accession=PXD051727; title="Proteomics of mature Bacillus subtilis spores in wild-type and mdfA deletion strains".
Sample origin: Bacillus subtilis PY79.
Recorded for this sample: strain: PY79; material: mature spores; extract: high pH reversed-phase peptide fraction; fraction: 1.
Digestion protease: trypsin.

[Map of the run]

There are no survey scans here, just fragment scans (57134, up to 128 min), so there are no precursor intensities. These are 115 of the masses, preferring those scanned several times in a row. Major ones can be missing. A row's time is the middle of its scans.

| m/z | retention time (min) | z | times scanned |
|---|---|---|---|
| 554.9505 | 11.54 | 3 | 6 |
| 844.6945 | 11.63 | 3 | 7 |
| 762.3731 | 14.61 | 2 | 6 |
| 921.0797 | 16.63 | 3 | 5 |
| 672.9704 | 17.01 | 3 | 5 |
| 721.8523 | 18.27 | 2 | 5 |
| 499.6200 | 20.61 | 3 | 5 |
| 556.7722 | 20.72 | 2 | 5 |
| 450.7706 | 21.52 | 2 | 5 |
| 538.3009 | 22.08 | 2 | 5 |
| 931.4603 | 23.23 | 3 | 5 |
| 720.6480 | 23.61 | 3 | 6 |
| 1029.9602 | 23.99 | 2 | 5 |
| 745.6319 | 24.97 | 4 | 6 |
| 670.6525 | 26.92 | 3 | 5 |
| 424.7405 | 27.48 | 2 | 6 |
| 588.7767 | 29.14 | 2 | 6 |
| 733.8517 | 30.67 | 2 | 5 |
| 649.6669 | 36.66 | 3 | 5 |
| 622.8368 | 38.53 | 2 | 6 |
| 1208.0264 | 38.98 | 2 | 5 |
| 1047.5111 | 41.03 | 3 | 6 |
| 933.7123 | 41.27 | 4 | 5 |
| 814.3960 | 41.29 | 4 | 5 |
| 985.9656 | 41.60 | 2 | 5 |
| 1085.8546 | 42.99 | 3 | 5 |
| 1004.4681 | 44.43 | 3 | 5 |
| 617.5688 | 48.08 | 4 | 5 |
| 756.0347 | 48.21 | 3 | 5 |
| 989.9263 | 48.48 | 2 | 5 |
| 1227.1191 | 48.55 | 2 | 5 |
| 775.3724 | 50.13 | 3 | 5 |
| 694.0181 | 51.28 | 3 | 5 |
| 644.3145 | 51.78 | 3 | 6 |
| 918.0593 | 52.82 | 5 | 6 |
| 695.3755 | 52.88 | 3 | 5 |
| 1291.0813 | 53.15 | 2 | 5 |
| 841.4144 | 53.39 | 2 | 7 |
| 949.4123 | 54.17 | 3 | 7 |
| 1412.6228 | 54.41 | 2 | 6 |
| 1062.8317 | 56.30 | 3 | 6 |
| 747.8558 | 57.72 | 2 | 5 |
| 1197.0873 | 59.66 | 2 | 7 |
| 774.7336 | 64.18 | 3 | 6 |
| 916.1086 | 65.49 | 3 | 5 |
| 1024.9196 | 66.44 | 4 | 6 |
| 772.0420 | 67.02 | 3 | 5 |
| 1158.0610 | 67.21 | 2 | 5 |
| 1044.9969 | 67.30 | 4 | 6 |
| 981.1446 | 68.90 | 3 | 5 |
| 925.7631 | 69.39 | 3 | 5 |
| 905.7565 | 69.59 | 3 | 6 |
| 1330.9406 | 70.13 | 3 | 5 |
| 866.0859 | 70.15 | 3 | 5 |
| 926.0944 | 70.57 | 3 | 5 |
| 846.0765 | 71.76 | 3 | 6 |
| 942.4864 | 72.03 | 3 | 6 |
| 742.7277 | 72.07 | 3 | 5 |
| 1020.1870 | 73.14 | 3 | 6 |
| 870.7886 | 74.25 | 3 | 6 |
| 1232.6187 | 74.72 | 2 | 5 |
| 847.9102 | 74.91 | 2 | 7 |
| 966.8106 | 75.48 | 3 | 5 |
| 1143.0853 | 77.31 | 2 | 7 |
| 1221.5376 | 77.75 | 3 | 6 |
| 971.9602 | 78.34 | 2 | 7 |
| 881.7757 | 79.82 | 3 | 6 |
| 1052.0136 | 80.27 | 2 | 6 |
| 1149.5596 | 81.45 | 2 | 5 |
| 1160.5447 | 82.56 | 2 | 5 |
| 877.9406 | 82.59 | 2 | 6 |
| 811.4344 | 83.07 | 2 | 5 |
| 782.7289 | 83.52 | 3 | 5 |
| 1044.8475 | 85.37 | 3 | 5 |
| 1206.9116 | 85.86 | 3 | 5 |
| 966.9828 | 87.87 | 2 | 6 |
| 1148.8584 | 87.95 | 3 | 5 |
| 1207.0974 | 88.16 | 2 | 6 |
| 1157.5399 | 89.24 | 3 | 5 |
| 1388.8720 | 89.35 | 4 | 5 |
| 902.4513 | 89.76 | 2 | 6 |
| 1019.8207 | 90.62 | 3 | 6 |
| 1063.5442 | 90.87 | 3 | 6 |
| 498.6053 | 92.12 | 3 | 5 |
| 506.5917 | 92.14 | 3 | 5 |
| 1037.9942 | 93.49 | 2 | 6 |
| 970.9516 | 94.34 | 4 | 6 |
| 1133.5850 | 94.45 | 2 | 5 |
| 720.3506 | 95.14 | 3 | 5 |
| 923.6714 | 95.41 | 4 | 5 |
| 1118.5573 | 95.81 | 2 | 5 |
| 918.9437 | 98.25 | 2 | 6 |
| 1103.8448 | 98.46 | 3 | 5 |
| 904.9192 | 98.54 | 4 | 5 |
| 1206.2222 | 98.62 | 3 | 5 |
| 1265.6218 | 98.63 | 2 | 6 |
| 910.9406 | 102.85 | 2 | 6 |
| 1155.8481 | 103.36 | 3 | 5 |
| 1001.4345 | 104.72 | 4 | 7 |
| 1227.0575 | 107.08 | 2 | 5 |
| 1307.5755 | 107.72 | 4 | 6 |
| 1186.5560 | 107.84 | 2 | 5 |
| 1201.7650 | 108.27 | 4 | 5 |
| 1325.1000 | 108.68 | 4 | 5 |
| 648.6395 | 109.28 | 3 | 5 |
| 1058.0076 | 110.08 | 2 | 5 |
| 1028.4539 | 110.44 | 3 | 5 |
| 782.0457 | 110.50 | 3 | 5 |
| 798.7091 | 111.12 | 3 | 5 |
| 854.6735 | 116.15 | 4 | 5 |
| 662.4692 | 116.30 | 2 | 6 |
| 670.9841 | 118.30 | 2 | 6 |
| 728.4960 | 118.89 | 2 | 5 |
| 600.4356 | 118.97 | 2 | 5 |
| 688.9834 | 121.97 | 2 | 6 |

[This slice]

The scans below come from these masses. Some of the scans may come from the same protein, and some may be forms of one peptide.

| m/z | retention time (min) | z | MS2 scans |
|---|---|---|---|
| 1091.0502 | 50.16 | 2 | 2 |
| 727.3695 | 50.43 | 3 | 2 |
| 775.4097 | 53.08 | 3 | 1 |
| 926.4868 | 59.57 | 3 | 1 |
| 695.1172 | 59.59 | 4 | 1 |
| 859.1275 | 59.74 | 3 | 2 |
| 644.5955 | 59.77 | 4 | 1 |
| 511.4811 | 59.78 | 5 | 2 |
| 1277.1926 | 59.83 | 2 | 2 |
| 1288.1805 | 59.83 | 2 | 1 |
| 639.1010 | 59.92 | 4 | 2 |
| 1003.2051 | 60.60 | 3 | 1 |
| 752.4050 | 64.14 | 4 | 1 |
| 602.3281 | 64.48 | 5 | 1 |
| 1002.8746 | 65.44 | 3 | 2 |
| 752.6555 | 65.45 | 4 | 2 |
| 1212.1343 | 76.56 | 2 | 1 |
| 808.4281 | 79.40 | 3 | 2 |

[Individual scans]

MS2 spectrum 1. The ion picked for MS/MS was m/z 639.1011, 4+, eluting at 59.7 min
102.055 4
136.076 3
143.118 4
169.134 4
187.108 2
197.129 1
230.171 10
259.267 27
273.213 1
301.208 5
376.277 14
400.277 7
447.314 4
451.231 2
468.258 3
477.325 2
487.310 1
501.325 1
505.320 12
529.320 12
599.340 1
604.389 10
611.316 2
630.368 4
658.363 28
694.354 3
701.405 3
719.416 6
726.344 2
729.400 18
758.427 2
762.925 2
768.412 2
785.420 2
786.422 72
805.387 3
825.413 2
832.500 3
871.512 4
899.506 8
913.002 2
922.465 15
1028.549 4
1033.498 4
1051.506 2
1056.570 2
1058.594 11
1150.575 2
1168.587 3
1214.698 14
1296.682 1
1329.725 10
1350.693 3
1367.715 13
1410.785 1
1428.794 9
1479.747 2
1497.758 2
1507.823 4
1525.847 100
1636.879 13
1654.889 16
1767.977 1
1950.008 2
Fragment annotation:
imm. E 102.06
internal PV-CO 169.13
internal PV 197.13
whole tag 230.17
a1 273.21
b1 301.21
y1 376.28
b2 400.28
internal PVDR 468.26
y2-H2O 487.31
a3 501.33
y2 505.32
b3 529.32
y8-NH3²⁺ 599.34
y3 604.39
a4 630.37
b4 658.36
internal PVDRPE 694.35
y4-H2O 701.41
y4 719.42
b5 729.40
a6 758.43
b6-H2O 768.41
b6 786.42
y5 832.50
a7 871.51
b7 899.51
y14²⁺ 913.00
b8 1028.55
y7 1058.59
y8 1214.70
y9 1329.73
y10-H2O 1410.79
y10 1428.79
y11 1525.85
y12-H2O 1636.88
y12 1654.89
y13 1767.98
b16 1950.01
Match: [TMT6plex]-AVEEAGIEPVDRPEIDVEK[TMT6plex]
Chance of being right: 99%

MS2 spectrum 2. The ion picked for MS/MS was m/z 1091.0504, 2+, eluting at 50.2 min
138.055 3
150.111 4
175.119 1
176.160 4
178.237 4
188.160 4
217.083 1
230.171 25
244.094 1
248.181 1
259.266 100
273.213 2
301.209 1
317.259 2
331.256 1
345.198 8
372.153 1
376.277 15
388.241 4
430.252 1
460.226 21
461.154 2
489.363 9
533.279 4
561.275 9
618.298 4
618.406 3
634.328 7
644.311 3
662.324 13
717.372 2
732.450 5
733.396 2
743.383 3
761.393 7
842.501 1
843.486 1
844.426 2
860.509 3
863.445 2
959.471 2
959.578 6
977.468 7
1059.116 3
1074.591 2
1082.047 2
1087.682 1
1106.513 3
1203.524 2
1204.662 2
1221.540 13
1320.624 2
Fragment annotation:
internal DT 217.08
whole tag 230.17
internal NE 244.09
b1 345.20
internal QNE 372.15
y1 376.28
b2 460.23
internal TDED 461.15
y2 489.36
a3 533.28
b3 561.28
y3 618.41
a4 634.33
b4-H2O 644.31
b4 662.32
y4 732.45
a5 733.40
b5-H2O 743.38
b5 761.39
y5-H2O 842.50
y5-NH3 843.49
b6-H2O 844.43
y5 860.51
y6 959.58
b7 977.47
precursor-NH3²⁺ 1082.05
b8 1106.51
b9-H2O 1203.52
b9 1221.54
Match: [TMT6plex]-DDTTVTDEDVQNELK[TMT6plex] with an M+1 precursor
Chance of being right: 99%

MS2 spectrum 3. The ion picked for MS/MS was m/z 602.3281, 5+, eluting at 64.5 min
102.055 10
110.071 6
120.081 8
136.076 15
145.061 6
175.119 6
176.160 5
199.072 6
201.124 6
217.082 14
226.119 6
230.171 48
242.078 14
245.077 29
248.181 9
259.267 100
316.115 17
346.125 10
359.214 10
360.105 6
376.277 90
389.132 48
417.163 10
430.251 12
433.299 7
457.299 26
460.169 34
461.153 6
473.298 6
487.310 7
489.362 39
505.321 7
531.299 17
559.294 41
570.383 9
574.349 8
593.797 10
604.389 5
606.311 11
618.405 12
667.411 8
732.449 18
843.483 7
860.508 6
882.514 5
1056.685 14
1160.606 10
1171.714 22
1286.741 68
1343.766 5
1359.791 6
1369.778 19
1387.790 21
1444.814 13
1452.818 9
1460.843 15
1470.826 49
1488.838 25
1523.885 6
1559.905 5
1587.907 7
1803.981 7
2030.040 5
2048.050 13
Fragment annotation:
imm. E 102.06
internal DT-H2O 199.07
internal TV 201.12
internal DT 217.08
whole tag 230.17
internal DE 245.08
internal TDE 346.13
internal DED 360.11
y1 376.28
b3 457.30
internal TDED 461.15
internal EK[TMT6plex] 487.31
y2 489.36
b4 570.38
y3 618.41
y4 732.45
y5-NH3 843.48
y5 860.51
b6 1056.69
b7 1171.71
b8 1286.74
a9 1359.79
b9-H2O 1369.78
b9 1387.79
a10 1460.84
b10-H2O 1470.83
b10 1488.84
a11 1559.91
b11 1587.91
b13 1803.98
b15-H2O 2030.04
b15 2048.05
Match: [TMT6plex]-GLGIEK[TMT6plex]DDTTVTDEDVQNELK[TMT6plex] with an M+1 precursor
Chance of being right: 99%

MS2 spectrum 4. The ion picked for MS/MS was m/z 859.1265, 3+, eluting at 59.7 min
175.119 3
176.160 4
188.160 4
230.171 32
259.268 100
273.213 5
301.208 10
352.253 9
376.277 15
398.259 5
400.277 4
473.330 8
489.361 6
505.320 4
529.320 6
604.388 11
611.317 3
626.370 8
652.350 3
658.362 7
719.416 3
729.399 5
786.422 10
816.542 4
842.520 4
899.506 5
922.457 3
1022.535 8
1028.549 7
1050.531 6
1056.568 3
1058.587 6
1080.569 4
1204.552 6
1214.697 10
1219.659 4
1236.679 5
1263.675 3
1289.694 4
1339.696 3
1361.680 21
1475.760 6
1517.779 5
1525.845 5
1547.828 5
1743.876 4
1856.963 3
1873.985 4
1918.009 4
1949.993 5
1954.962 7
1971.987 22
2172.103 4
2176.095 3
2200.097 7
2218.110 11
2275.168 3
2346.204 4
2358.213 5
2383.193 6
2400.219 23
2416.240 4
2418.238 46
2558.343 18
Relative to scan 1, the neutral mass is about 21.98 Da heavier. Shared peaks include that scan's b7, b8, y1, y2, y3, y4, y7 and y8. Shifted by that mass: that scan's b16 to 1971.99, y11 to 1547.83.
Fragment annotation:
whole tag 230.17
a1 273.21
b1 301.21
y1 376.28
b2 400.28
y2 505.32
b3 529.32
y3 604.39
b4 658.36
y4 719.42
b5 729.40
b6 786.42
b7 899.51
b8 1028.55
y7 1058.59
y8 1214.70
b11 1361.68
b12 1517.78
y11 1547.83
b14 1743.88
b15 1856.96
y15 1918.01
b16-NH3 1954.96
b16 1971.99
a18 2172.10
y17 2176.10
b18 2200.10
y18 2275.17
Match: [TMT6plex]-AVEEAGIEPVDRPEIDVEK[TMT6plex] plus a sodium ion in place of a proton (+21.982 Da), site not determined
Chance of being right: 90%

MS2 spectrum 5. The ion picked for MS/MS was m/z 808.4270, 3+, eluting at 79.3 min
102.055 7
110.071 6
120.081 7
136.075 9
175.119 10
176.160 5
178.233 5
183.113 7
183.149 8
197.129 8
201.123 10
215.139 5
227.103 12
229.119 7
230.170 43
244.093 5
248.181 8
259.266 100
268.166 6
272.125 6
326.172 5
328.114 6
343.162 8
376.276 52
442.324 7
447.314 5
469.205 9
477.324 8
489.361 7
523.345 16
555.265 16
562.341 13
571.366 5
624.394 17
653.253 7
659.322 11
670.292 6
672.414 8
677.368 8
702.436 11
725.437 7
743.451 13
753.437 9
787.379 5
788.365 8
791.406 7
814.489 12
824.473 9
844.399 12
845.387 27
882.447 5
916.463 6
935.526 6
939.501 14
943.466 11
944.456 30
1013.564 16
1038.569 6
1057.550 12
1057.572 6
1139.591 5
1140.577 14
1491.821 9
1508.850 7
Fragment annotation:
imm. E 102.06
imm. F 120.08
whole tag 230.17
y1 376.28
y2 523.35
y3 624.39
y4 753.44
b5 787.38
y5 824.47
b6 844.40
y6 939.50
b7 943.47
y7 1038.57
b9-H2O 1139.59
b9-NH3 1140.58
Match: [TMT6plex]-QEGNEGVLTVEVDAETFK[TMT6plex]
Chance of being right: 99%

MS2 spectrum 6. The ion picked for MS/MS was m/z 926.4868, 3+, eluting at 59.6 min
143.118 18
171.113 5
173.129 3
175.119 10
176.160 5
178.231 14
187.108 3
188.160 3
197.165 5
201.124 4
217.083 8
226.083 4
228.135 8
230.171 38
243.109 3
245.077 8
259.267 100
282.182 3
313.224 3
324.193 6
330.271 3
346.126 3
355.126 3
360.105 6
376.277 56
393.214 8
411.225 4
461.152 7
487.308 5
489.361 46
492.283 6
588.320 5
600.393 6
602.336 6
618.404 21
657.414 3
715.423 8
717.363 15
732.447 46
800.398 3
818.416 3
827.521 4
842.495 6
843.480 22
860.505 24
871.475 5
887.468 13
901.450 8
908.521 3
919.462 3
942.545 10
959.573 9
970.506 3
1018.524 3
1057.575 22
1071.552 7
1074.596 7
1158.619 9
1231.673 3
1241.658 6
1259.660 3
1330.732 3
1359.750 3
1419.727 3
Fragment annotation:
a2 143.12
b2 171.11
internal TV-CO 173.13
internal TV 201.12
internal DT 217.08
b3 228.14
whole tag 230.17
internal QN 243.11
internal DE 245.08
internal TDE 346.13
internal DED 360.11
y1 376.28
internal TDED 461.15
internal EK[TMT6plex] 487.31
y2 489.36
internal K[TMT6plex]DD 588.32
y3-H2O 600.39
internal EK[TMT6plex]D 602.34
y3 618.40
internal GIEK[TMT6plex] 657.41
y4-NH3 715.42
internal EK[TMT6plex]DD 717.36
y4 732.45
b6 827.52
y5-H2O 842.50
y5-NH3 843.48
y5 860.51
b7 942.55
y6 959.57
b8 1057.58
y7 1074.60
b9 1158.62
a10 1231.67
b10-H2O 1241.66
b10 1259.66
y10 1419.73
Match: GLGIEK[TMT6plex]DDTTVTDEDVQNELK[TMT6plex]
Chance of being right: 99%

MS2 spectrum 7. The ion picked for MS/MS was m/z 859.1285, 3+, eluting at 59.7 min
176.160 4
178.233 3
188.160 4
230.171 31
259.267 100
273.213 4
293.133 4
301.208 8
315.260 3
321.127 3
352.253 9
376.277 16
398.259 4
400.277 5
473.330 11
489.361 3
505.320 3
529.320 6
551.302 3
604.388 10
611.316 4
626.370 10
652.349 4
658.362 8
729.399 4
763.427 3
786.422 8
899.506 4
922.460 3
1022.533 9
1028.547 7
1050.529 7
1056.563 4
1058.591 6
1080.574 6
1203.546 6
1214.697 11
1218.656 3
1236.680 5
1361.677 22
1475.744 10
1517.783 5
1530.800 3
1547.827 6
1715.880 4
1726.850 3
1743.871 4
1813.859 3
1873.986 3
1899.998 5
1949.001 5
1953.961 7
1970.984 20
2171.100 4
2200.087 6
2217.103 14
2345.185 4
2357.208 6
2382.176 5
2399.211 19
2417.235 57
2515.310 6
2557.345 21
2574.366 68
The same precursor as scan 4 and at about the same time. A modification may sit on another residue here, which would move the fragments between the two sites. The peaks in common include scan 4's b12, b14, b18, y1, y2, y3, y7 and y8.
Fragment annotation:
whole tag 230.17
a1 273.21
b1 301.21
y1 376.28
b2 400.28
y2 505.32
b3 529.32
y3 604.39
b4 658.36
b5 729.40
y11²⁺ 763.43
b6 786.42
b7 899.51
a8 1022.53
b8 1050.53
y7 1058.59
y8 1214.70
b11 1361.68
b12 1517.78
a14 1715.88
b14-NH3 1726.85
b14 1743.87
y15-H2O 1900.00
b16-H2O 1953.96
b18 2200.09
Match: [TMT6plex]-AVEEAGIEPVDRPEIDVEK[TMT6plex] and a sodium ion in place of a proton (+21.982 Da), position not fixed by the fragments
Chance of being right: 90%

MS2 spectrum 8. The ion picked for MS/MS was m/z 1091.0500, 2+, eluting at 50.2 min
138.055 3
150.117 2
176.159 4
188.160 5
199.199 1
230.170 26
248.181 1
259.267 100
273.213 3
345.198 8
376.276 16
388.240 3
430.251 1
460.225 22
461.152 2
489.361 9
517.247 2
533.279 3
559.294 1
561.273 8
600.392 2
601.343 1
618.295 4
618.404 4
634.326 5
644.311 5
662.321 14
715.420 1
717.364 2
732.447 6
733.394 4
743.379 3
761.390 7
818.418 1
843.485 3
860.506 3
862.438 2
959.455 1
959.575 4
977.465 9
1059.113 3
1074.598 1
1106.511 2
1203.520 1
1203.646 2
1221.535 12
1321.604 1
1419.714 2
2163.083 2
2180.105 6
Fragment annotation:
whole tag 230.17
b1 345.20
y1 376.28
b2 460.23
internal TDED 461.15
y2 489.36
a3 533.28
b3 561.27
y3-H2O 600.39
y3 618.40
a4 634.33
b4-H2O 644.31
b4 662.32
y4-NH3 715.42
y4 732.45
a5 733.39
b5-H2O 743.38
b5 761.39
y5-NH3 843.49
y5 860.51
b6 862.44
b7-H2O 959.46
y6 959.58
b7 977.47
y7 1074.60
b8 1106.51
b9-H2O 1203.52
y8 1203.65
b9 1221.54
y10 1419.71
precursor 2180.11
Match: [TMT6plex]-DDTTVTDEDVQNELK[TMT6plex] with an M+1 precursor
Chance of being right: 99%

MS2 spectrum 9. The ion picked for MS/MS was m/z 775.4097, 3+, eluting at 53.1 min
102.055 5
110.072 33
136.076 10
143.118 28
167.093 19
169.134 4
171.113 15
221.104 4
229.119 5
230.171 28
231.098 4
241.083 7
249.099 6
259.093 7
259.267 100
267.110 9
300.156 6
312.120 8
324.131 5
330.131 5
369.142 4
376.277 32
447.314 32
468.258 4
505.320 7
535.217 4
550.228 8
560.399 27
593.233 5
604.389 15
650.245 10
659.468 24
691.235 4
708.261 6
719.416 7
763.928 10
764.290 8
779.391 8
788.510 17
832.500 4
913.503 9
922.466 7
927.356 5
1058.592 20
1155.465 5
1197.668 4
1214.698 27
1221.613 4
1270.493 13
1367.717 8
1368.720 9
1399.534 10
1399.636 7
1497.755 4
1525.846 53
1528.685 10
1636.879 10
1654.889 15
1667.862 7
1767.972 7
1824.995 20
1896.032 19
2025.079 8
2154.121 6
Compared with scan 1, the neutral mass is about 229.17 Da lighter. Recurring here: scan 1's y3, y4, y5, y7, y8, y11, y12 and y13. Moved by the same mass: scan 1's b2 to 171.11, b3 to 300.16.
Fragment annotation:
imm. E 102.06
a2 143.12
b2 171.11
whole tag 230.17
b3 300.16
internal EEA-H2O 312.12
internal EEA 330.13
y1 376.28
internal PVDR 468.26
y2 505.32
y3 604.39
y4 719.42
y5 832.50
y7 1058.59
y8-NH3 1197.67
y8 1214.70
y11 1525.85
y12-H2O 1636.88
y12 1654.89
y13 1767.97
y14 1825.00
y15 1896.03
y16 2025.08
y17 2154.12
Match: AVEEAGIEPVDRPEIDVEK[TMT6plex]
Chance of being right: 99%

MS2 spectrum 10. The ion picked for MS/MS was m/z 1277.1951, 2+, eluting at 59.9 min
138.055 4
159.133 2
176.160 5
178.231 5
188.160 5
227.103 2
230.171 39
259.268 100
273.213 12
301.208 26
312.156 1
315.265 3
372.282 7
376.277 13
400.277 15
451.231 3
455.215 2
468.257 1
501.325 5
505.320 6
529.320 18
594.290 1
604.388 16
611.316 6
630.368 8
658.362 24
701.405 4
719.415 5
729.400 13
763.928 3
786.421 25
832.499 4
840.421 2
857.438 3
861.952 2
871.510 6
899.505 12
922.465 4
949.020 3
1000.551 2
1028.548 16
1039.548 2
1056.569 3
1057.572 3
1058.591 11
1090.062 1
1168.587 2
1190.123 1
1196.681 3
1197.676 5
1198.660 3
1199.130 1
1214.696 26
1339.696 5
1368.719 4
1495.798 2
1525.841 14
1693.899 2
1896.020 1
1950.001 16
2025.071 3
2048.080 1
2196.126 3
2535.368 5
Same neutral mass as scan 1, in a different charge state and at about the same time. Recurring here: that scan's y1, y2, y3, y4, y5, y7, y8 and y11.
Fragment annotation:
internal EP 227.10
whole tag 230.17
a1 273.21
b1 301.21
internal PVD 312.16
a2 372.28
y1 376.28
b2 400.28
internal PEID 455.22
internal PVDR 468.26
a3 501.33
y2 505.32
b3 529.32
y3 604.39
a4 630.37
b4 658.36
y4-H2O 701.41
y4 719.42
b5 729.40
b6 786.42
y5 832.50
a7 871.51
b7 899.51
a8 1000.55
b8 1028.55
y7 1058.59
y8-H2O 1196.68
y8-NH3 1197.68
y8 1214.70
b11 1339.70
b12 1495.80
y11 1525.84
y15 1896.02
b16 1950.00
y16 2025.07
Match: [TMT6plex]-AVEEAGIEPVDRPEIDVEK[TMT6plex]
Chance of being right: 99%

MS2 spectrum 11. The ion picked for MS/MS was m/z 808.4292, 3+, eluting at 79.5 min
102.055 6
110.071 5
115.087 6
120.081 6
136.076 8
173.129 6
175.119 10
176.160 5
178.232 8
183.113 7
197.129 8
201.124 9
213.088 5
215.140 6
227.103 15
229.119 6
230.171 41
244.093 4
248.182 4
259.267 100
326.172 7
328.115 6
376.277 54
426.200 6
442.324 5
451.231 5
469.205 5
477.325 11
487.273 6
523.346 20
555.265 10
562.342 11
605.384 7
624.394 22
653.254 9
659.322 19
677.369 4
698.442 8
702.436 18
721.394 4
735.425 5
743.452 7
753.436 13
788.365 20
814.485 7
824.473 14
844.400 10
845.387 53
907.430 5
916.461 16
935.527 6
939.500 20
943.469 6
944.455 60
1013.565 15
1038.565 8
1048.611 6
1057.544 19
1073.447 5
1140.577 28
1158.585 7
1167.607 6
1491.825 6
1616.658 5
The same precursor as scan 5 and at about the same time. Shared peaks include scan 5's b7, y1, y2, y3, y4, y5, y6 and y7.
Fragment annotation:
imm. E 102.06
imm. F 120.08
whole tag 230.17
y1 376.28
b2 487.27
y2 523.35
y3 624.39
y4-H2O 735.43
y4 753.44
y5 824.47
b6 844.40
y6 939.50
b7 943.47
y7 1038.57
b9-NH3 1140.58
y8 1167.61
Match: [TMT6plex]-QEGNEGVLTVEVDAETFK[TMT6plex]
Chance of being right: 99%

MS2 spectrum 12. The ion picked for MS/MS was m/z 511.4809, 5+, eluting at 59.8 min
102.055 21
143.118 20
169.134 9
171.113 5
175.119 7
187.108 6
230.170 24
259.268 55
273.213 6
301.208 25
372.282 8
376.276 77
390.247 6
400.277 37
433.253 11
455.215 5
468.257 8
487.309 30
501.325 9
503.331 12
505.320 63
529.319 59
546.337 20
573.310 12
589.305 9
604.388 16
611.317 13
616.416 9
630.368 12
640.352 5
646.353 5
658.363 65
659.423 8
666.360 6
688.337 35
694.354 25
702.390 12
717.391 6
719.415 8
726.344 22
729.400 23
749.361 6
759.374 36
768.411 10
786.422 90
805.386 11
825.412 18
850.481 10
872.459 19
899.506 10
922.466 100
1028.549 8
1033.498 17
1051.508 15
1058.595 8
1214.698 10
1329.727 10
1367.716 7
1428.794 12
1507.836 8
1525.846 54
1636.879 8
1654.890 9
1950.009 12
The same neutral mass as scan 1, in a different charge state and at about the same time. The peaks in common include that scan's y3, y4, y7, y8, y9, y10, y11 and y12.
Fragment annotation:
imm. E 102.06
internal GI-CO 143.12
internal GI 171.11
whole tag 230.17
a1 273.21
b1 301.21
a2 372.28
y1 376.28
b2 400.28
internal PEID 455.22
internal PVDR 468.26
y2-H2O 487.31
a3 501.33
y2 505.32
b3 529.32
y3 604.39
a4 630.37
b4-H2O 640.35
b4 658.36
internal PVDRPE 694.35
y4-NH3 702.39
y4 719.42
b5 729.40
b6-H2O 768.41
b6 786.42
b7 899.51
b8 1028.55
y7 1058.60
y8 1214.70
y9 1329.73
y10 1428.79
y11-H2O 1507.84
y11 1525.85
y12-H2O 1636.88
y12 1654.89
b16 1950.01
Match: [TMT6plex]-AVEEAGIEPVDRPEIDVEK[TMT6plex]
Chance of being right: 99%

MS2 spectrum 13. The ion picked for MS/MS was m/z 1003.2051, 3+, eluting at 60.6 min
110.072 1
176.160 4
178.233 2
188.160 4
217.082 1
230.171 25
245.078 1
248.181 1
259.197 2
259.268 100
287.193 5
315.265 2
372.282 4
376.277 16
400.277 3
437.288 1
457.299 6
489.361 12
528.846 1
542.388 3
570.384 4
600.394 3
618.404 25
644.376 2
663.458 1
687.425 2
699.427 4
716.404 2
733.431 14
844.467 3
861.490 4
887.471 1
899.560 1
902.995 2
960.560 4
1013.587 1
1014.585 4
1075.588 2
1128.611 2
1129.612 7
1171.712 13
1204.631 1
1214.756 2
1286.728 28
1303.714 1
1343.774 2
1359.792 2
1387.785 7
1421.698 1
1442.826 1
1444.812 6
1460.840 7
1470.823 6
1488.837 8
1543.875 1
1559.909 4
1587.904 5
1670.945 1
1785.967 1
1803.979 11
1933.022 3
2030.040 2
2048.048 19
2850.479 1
Relative to scan 6, the neutral mass is about 230.15 Da heavier. Recurring here: that scan's y1, y2 and y3.
Fragment annotation:
internal DT 217.08
whole tag 230.17
internal DE 245.08
a1 259.20
b1 287.19
a2 372.28
y1 376.28
b2 400.28
b3 457.30
y2 489.36
b6²⁺ 528.85
a4 542.39
b4 570.38
y3-H2O 600.39
y3 618.40
b5 699.43
y4-NH3 716.40
y4 733.43
y5-NH3 844.47
y5 861.49
y6 960.56
y7 1075.59
b7 1171.71
y8 1204.63
b8 1286.73
a9 1359.79
b9 1387.79
a10 1460.84
b10-H2O 1470.82
b10 1488.84
a11 1559.91
b11 1587.90
b12-H2O 1670.95
b13-H2O 1785.97
b13 1803.98
b14 1933.02
b15-H2O 2030.04
b15 2048.05
Match: [TMT6plex]-GLGIEK[TMT6plex]DDTTVTDEDVQN[Deamidated]ELK[TMT6plex]
Chance of being right: 99%

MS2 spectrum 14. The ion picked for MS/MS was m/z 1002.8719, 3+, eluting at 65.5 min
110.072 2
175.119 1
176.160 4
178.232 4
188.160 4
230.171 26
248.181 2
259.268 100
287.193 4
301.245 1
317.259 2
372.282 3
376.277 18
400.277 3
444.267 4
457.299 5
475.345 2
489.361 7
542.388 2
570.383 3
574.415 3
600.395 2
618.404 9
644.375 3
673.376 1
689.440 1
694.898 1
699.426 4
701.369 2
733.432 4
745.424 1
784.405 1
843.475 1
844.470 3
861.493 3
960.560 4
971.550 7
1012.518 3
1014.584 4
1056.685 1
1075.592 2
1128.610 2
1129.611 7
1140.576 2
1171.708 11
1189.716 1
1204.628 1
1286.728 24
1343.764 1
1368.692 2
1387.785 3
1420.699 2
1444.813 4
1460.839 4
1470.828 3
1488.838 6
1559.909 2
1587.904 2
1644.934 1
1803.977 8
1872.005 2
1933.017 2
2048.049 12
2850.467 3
Relative to scan 6, this peptide measures about 229.16 Da heavier. Recurring here: that scan's y1, y2 and y3. Moved by the same mass: scan 6's b2 to 400.28, b3 to 457.30, b6 to 1056.69, b7 to 1171.71, b8 to 1286.73.
Fragment annotation:
whole tag 230.17
b1 287.19
a2 372.28
y1 376.28
b2 400.28
b3 457.30
y2 489.36
a4 542.39
b4 570.38
y3-H2O 600.40
y3 618.40
b5 699.43
y5-NH3 843.48
b6 1056.69
b7 1171.71
b8 1286.73
b9 1387.79
a10 1460.84
b10-H2O 1470.83
b10 1488.84
a11 1559.91
b11 1587.90
b13 1803.98
b14 1933.02
b15 2048.05
Match: [TMT6plex]-GLGIEK[TMT6plex]DDTTVTDEDVQNELK[TMT6plex]
Chance of being right: 99%

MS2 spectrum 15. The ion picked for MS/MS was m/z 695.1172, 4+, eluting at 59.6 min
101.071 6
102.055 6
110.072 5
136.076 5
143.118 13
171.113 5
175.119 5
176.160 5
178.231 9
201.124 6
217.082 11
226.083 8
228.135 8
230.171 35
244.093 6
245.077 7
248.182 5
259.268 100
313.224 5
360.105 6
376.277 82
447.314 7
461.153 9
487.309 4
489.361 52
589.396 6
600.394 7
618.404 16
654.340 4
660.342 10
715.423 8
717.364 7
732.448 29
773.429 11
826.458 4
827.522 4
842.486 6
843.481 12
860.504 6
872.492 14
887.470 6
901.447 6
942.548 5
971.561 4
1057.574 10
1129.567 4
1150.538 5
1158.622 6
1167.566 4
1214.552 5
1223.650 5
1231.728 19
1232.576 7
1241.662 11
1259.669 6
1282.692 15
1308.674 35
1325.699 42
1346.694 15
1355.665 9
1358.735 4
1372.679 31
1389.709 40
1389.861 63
Same neutral mass as scan 6, at another charge and at about the same time. The peaks in common include scan 6's b8, b9, b10, y1, y2, y3, y4 and y5.
Fragment annotation:
imm. Q 101.07
imm. E 102.06
a2 143.12
b2 171.11
b3 228.14
whole tag 230.17
internal DED 360.11
y1 376.28
internal TDED 461.15
y2 489.36
y3-H2O 600.39
y3 618.40
y4-NH3 715.42
internal EK[TMT6plex]DD 717.36
y4 732.45
b6 827.52
y5-NH3 843.48
y5 860.50
b7 942.55
b8 1057.57
b9 1158.62
b10-H2O 1241.66
b10 1259.67
b11 1358.74
Match: GLGIEK[TMT6plex]DDTTVTDEDVQNELK[TMT6plex]
Chance of being right: 99%

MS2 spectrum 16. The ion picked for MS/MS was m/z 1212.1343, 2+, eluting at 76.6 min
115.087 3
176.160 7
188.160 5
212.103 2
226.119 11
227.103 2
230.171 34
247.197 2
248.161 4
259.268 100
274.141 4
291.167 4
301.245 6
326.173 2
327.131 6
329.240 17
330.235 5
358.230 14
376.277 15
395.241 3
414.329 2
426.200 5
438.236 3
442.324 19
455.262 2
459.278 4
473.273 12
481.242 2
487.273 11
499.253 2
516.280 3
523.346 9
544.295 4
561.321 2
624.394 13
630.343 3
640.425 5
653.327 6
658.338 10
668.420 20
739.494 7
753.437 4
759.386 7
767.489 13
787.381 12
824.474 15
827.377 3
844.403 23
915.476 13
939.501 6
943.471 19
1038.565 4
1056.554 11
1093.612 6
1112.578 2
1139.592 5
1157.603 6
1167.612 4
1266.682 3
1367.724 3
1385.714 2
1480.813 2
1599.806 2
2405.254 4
The same neutral mass as scan 5, in a different charge state, but 3 min earlier. The peaks in common include scan 5's b7, y1, y2, y3, y4, y5, y6 and y7.
Fragment annotation:
whole tag 230.17
a1 330.24
b1 358.23
y1 376.28
a2 459.28
b2 487.27
y2 523.35
b3 544.30
y3 624.39
a4 630.34
b4 658.34
y4 753.44
a5 759.39
b5 787.38
y5 824.47
b6-NH3 827.38
b6 844.40
a7 915.48
y6 939.50
b7 943.47
y7 1038.57
b8 1056.55
b9-H2O 1139.59
b9 1157.60
y8 1167.61
y9 1266.68
y10 1367.72
b11 1385.71
y11 1480.81
b13 1599.81
Match: [TMT6plex]-QEGNEGVLTVEVDAETFK[TMT6plex]
Chance of being right: 99%

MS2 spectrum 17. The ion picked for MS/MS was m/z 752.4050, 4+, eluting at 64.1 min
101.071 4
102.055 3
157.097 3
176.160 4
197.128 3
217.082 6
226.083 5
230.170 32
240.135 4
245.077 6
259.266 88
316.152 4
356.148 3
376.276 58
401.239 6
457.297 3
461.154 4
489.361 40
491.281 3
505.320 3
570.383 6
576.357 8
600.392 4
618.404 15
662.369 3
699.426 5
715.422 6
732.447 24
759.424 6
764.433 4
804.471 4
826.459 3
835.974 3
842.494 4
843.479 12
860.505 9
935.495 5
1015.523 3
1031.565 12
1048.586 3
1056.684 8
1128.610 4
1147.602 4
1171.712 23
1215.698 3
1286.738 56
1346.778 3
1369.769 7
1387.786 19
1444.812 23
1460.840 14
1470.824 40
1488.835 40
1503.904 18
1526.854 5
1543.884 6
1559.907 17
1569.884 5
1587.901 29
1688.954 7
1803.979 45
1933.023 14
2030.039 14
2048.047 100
The same neutral mass as scan 14, at another charge. Shared peaks include scan 14's b10, b11, b13, b14, b15, y1, y2 and y3.
Fragment annotation:
imm. Q 101.07
imm. E 102.06
internal DT 217.08
whole tag 230.17
internal DE 245.08
internal VTD 316.15
y1 376.28
b3 457.30
internal TDED 461.15
y2 489.36
b4 570.38
y3-H2O 600.39
y3 618.40
b5 699.43
y4-NH3 715.42
y4 732.45
b12-H2O²⁺ 835.97
y5-H2O 842.49
y5-NH3 843.48
y5 860.51
b15-H2O²⁺ 1015.52
b6 1056.68
b7 1171.71
b8 1286.74
b9-H2O 1369.77
b9 1387.79
a10 1460.84
b10-H2O 1470.82
b10 1488.84
a11 1559.91
b11-H2O 1569.88
b11 1587.90
b12 1688.95
b13 1803.98
b14 1933.02
b15-H2O 2030.04
b15 2048.05
Match: [TMT6plex]-GLGIEK[TMT6plex]DDTTVTDEDVQNELK[TMT6plex]
Chance of being right: 99%

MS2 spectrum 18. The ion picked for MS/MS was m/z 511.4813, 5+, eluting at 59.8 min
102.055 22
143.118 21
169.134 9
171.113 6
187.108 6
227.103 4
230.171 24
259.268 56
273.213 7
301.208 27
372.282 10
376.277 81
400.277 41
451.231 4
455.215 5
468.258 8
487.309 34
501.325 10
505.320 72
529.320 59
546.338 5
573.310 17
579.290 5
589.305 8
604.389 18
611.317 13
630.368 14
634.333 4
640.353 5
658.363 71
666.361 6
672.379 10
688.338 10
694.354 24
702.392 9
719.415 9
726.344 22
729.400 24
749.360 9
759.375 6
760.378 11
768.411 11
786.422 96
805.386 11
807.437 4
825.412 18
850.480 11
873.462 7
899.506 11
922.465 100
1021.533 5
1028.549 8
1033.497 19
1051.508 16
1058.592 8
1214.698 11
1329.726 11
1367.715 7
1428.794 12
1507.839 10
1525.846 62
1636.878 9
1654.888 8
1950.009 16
Same precursor as scan 12 and at about the same time. Shared peaks include scan 12's y3, y4, y7, y8, y9, y10, y11 and y12.
Fragment annotation:
imm. E 102.06
internal GI-CO 143.12
internal GI 171.11
internal EP 227.10
whole tag 230.17
a1 273.21
b1 301.21
a2 372.28
y1 376.28
b2 400.28
internal PEID 455.22
internal PVDR 468.26
y2-H2O 487.31
a3 501.33
y2 505.32
b3 529.32
y3 604.39
a4 630.37
b4-H2O 640.35
b4 658.36
internal PVDRPE 694.35
y4-NH3 702.39
y4 719.42
b5 729.40
b6-H2O 768.41
b6 786.42
b7 899.51
b8 1028.55
y7 1058.59
y8 1214.70
y9 1329.73
y10 1428.79
y11-H2O 1507.84
y11 1525.85
y12-H2O 1636.88
y12 1654.89
b16 1950.01
Match: [TMT6plex]-AVEEAGIEPVDRPEIDVEK[TMT6plex]
Chance of being right: 99%

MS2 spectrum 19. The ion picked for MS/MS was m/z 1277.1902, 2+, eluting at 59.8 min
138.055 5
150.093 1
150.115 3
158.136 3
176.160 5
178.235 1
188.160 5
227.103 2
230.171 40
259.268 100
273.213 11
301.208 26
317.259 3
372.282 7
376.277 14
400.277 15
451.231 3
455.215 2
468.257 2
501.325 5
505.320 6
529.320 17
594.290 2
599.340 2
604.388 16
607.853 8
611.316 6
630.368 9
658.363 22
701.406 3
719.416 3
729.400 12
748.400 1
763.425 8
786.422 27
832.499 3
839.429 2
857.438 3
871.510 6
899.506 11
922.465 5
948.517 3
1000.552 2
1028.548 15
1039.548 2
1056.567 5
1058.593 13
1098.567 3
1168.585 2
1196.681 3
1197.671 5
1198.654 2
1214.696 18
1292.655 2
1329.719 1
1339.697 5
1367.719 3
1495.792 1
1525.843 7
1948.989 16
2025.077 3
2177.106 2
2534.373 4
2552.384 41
Same neutral mass as scan 12, in a different charge state and at about the same time. Recurring here: that scan's y1, y2, y3, y4, y7, y8, y9 and y11.
Fragment annotation:
internal EP 227.10
whole tag 230.17
a1 273.21
b1 301.21
a2 372.28
y1 376.28
b2 400.28
internal PEID 455.22
internal PVDR 468.26
a3 501.33
y2 505.32
b3 529.32
y3 604.39
a4 630.37
b4 658.36
y4-H2O 701.41
y4 719.42
b5 729.40
b12²⁺ 748.40
y11²⁺ 763.43
b6 786.42
y5 832.50
a7 871.51
b7 899.51
y15²⁺ 948.52
a8 1000.55
b8 1028.55
y7 1058.59
y8-H2O 1196.68
y8-NH3 1197.67
y8 1214.70
y9 1329.72
b11 1339.70
b12 1495.79
y11 1525.84
y16 2025.08
Match: [TMT6plex]-AVEEAGIEPVDRPEIDVEK[TMT6plex]
Chance of being right: 99%

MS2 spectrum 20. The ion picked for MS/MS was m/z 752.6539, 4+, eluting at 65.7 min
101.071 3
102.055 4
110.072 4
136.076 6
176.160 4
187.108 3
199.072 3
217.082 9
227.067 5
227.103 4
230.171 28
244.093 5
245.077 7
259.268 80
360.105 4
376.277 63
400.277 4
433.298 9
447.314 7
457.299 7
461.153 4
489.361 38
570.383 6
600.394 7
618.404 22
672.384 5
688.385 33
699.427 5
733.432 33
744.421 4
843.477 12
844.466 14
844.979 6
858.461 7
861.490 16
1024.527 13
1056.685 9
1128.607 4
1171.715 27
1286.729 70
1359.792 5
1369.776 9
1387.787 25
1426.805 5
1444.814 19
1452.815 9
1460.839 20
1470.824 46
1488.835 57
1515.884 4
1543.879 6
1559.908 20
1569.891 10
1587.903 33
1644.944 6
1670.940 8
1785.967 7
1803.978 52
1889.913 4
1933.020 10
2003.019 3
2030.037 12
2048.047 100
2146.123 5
Same neutral mass as scan 13, at another charge, but 5 min later. Shared peaks include that scan's b13, b14, b15, y1, y2, y3, y4 and y5.
Fragment annotation:
imm. Q 101.07
imm. E 102.06
internal DT-H2O 199.07
internal DT 217.08
internal DE-H2O 227.07
whole tag 230.17
internal QN[Deamidated] 244.09
internal DE 245.08
internal DED 360.11
y1 376.28
b2 400.28
b3 457.30
internal TDED 461.15
y2 489.36
b4 570.38
y3-H2O 600.39
y3 618.40
b5 699.43
y4 733.43
y5-H2O 843.48
y5-NH3 844.47
b12²⁺ 844.98
y5 861.49
b15²⁺ 1024.53
b6 1056.69
b7 1171.72
b8 1286.73
a9 1359.79
b9-H2O 1369.78
b9 1387.79
a10 1460.84
b10-H2O 1470.82
b10 1488.84
a11 1559.91
b11-H2O 1569.89
b11 1587.90
b12-H2O 1670.94
b13-H2O 1785.97
b13 1803.98
b14 1933.02
b15-H2O 2030.04
b15 2048.05
Match: [TMT6plex]-GLGIEK[TMT6plex]DDTTVTDEDVQN[Deamidated]ELK[TMT6plex]
Chance of being right: 99%

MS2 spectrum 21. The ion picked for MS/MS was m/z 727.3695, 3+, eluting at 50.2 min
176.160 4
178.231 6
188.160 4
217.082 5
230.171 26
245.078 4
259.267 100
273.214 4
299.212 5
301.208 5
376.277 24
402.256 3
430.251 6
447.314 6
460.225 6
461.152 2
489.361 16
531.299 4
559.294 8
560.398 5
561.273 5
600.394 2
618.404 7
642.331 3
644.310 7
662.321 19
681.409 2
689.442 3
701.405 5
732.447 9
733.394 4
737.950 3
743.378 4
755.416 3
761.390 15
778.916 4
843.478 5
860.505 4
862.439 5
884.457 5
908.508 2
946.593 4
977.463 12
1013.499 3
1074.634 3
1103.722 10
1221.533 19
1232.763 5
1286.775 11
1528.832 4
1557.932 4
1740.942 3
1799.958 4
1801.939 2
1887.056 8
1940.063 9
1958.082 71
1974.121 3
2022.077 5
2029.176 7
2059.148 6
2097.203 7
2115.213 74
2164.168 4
Compared with scan 6, this peptide measures about 597.35 Da lighter. The peaks in common include scan 6's y1, y2, y3, y4 and y5. Moved by the same mass: that scan's b8 to 460.23 (b2 here), b9 to 561.27 (b3 here), b10 to 662.32 (b4 here).
Fragment annotation:
whole tag 230.17
y1 376.28
b2 460.23
internal TDED 461.15
y2 489.36
b3 561.27
y3-H2O 600.39
y3 618.40
b4-H2O 644.31
b4 662.32
y4 732.45
a5 733.39
b5-H2O 743.38
b5 761.39
y5-NH3 843.48
y5 860.51
b6 862.44
b7 977.46
b9 1221.53
Match: [TMT6plex]-DDTTVTDEDVQNELK[TMT6plex]
Chance of being right: 99%
Looks chimeric with: [TMT6plex]-AEEM[Oxidation]IEEGK[TMT6plex]ELAK[TMT6plex] (3+, m/z 727.41): b2 430.25, y2 447.31, b3 559.29, y3 560.40, y4 689.44, y6 1103.72, y7 1232.76

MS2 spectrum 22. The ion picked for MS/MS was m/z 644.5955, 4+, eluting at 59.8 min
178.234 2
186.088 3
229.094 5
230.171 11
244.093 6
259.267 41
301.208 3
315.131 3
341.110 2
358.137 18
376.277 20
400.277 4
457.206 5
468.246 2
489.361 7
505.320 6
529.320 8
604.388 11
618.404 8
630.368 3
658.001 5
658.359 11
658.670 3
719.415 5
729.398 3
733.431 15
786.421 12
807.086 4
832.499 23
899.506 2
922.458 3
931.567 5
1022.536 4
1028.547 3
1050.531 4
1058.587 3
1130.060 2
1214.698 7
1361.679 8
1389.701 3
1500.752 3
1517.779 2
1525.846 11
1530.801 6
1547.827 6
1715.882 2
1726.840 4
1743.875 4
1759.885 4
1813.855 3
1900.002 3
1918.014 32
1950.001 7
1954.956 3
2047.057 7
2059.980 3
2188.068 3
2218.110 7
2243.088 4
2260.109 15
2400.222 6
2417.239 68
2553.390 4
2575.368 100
Same neutral mass as scan 4, in a different charge state and at about the same time. A modification may sit on another residue here, which would move the fragments between the two sites. Shared peaks include that scan's b14, y1, y2, y3, y4, y7, y8 and y15.
Fragment annotation:
whole tag 230.17
b1 301.21
y1 376.28
b2 400.28
y2 505.32
b3 529.32
y3 604.39
a4 630.37
b4 658.36
y4 719.42
b5 729.40
b6 786.42
y5 832.50
b7 899.51
a8 1022.54
b8 1050.53
y7 1058.59
y8 1214.70
b11 1361.68
b12-NH3 1500.75
b12 1517.78
y11 1525.85
a14 1715.88
b14-NH3 1726.84
b14 1743.88
y15-H2O 1900.00
y15 1918.01
b16-NH3 1954.96
y16 2047.06
precursor 2575.37
Match: [TMT6plex]-AVEEAGIEPVDRPEIDVEK[TMT6plex] and a sodium ion in place of a proton (+21.982 Da), position not fixed by the fragments
Chance of being right: 90%

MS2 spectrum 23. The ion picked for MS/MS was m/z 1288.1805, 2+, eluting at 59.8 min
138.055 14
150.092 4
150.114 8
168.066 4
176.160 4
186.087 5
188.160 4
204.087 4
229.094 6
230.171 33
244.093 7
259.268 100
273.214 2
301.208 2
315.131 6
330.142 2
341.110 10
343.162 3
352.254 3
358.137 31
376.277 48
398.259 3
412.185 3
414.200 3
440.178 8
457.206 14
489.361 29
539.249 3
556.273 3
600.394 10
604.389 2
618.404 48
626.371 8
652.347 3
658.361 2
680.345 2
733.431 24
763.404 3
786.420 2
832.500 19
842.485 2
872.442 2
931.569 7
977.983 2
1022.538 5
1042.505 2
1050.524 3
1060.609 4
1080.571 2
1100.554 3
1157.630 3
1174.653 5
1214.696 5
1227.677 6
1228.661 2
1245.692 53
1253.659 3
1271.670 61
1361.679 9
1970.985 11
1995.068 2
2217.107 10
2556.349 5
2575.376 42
Fragment annotation:
whole tag 230.17
a1 273.21
b1 301.21
y1 376.28
y3 604.39
b4 658.36
b6 786.42
y5 832.50
b14²⁺ 872.44
b16-NH3²⁺ 977.98
a8 1022.54
b8 1050.52
b18²⁺ 1100.55
y8 1214.70
b11 1361.68
precursor 2575.38
Match: [TMT6plex]-AVEEAGIEPVDRPEIDVEK[TMT6plex] + a sodium ion in place of a proton (+21.982 Da) (site open)
Chance of being right: 40%

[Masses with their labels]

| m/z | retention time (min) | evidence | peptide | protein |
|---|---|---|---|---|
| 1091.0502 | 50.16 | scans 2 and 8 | [TMT6plex]-DDTTVTDEDVQNELK[TMT6plex] with an M+1 precursor | tig |
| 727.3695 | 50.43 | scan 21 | [TMT6plex]-DDTTVTDEDVQNELK[TMT6plex] | tig |
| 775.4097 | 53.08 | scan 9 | AVEEAGIEPVDRPEIDVEK[TMT6plex] | tig |
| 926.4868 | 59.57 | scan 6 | GLGIEK[TMT6plex]DDTTVTDEDVQNELK[TMT6plex] | tig |
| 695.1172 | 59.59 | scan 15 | GLGIEK[TMT6plex]DDTTVTDEDVQNELK[TMT6plex] | tig |
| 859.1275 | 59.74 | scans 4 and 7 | [TMT6plex]-AVEEAGIEPVDRPEIDVEK[TMT6plex] plus a sodium ion in place of a proton (+21.982 Da), site not determined | tig |
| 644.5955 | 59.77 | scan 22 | [TMT6plex]-AVEEAGIEPVDRPEIDVEK[TMT6plex] with a sodium ion in place of a proton (+21.982 Da); the site is not settled | tig |
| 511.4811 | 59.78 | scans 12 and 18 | [TMT6plex]-AVEEAGIEPVDRPEIDVEK[TMT6plex] | tig |
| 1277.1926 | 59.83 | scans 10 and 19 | [TMT6plex]-AVEEAGIEPVDRPEIDVEK[TMT6plex] | tig |
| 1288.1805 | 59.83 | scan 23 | [TMT6plex]-AVEEAGIEPVDRPEIDVEK[TMT6plex] + a sodium ion in place of a proton (+21.982 Da) (site open) (only a guess) | tig, if the peptide is right |
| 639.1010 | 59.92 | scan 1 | [TMT6plex]-AVEEAGIEPVDRPEIDVEK[TMT6plex] | tig |
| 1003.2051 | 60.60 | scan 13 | [TMT6plex]-GLGIEK[TMT6plex]DDTTVTDEDVQN[Deamidated]ELK[TMT6plex] | tig |
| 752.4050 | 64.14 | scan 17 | [TMT6plex]-GLGIEK[TMT6plex]DDTTVTDEDVQNELK[TMT6plex] | tig |
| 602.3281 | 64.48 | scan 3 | [TMT6plex]-GLGIEK[TMT6plex]DDTTVTDEDVQNELK[TMT6plex] with an M+1 precursor | tig |
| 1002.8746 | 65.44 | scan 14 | [TMT6plex]-GLGIEK[TMT6plex]DDTTVTDEDVQNELK[TMT6plex] | tig |
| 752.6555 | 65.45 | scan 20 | [TMT6plex]-GLGIEK[TMT6plex]DDTTVTDEDVQN[Deamidated]ELK[TMT6plex] | tig |
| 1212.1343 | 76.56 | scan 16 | [TMT6plex]-QEGNEGVLTVEVDAETFK[TMT6plex] | tig |
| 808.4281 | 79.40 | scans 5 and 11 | [TMT6plex]-QEGNEGVLTVEVDAETFK[TMT6plex] | tig |

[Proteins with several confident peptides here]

- Scans 1, 2, 3, 4, 5, 6, 7, 8, 9, 10, 11, 12, 13, 14, 15, 16, 17, 18, 19, 20, 21 and 22: 4 peptides of Trigger factor (tig, P80698). These scans cover residues 8-25, 79-97 and 123-143 of its 424 residues. Scan 23 may belong here too.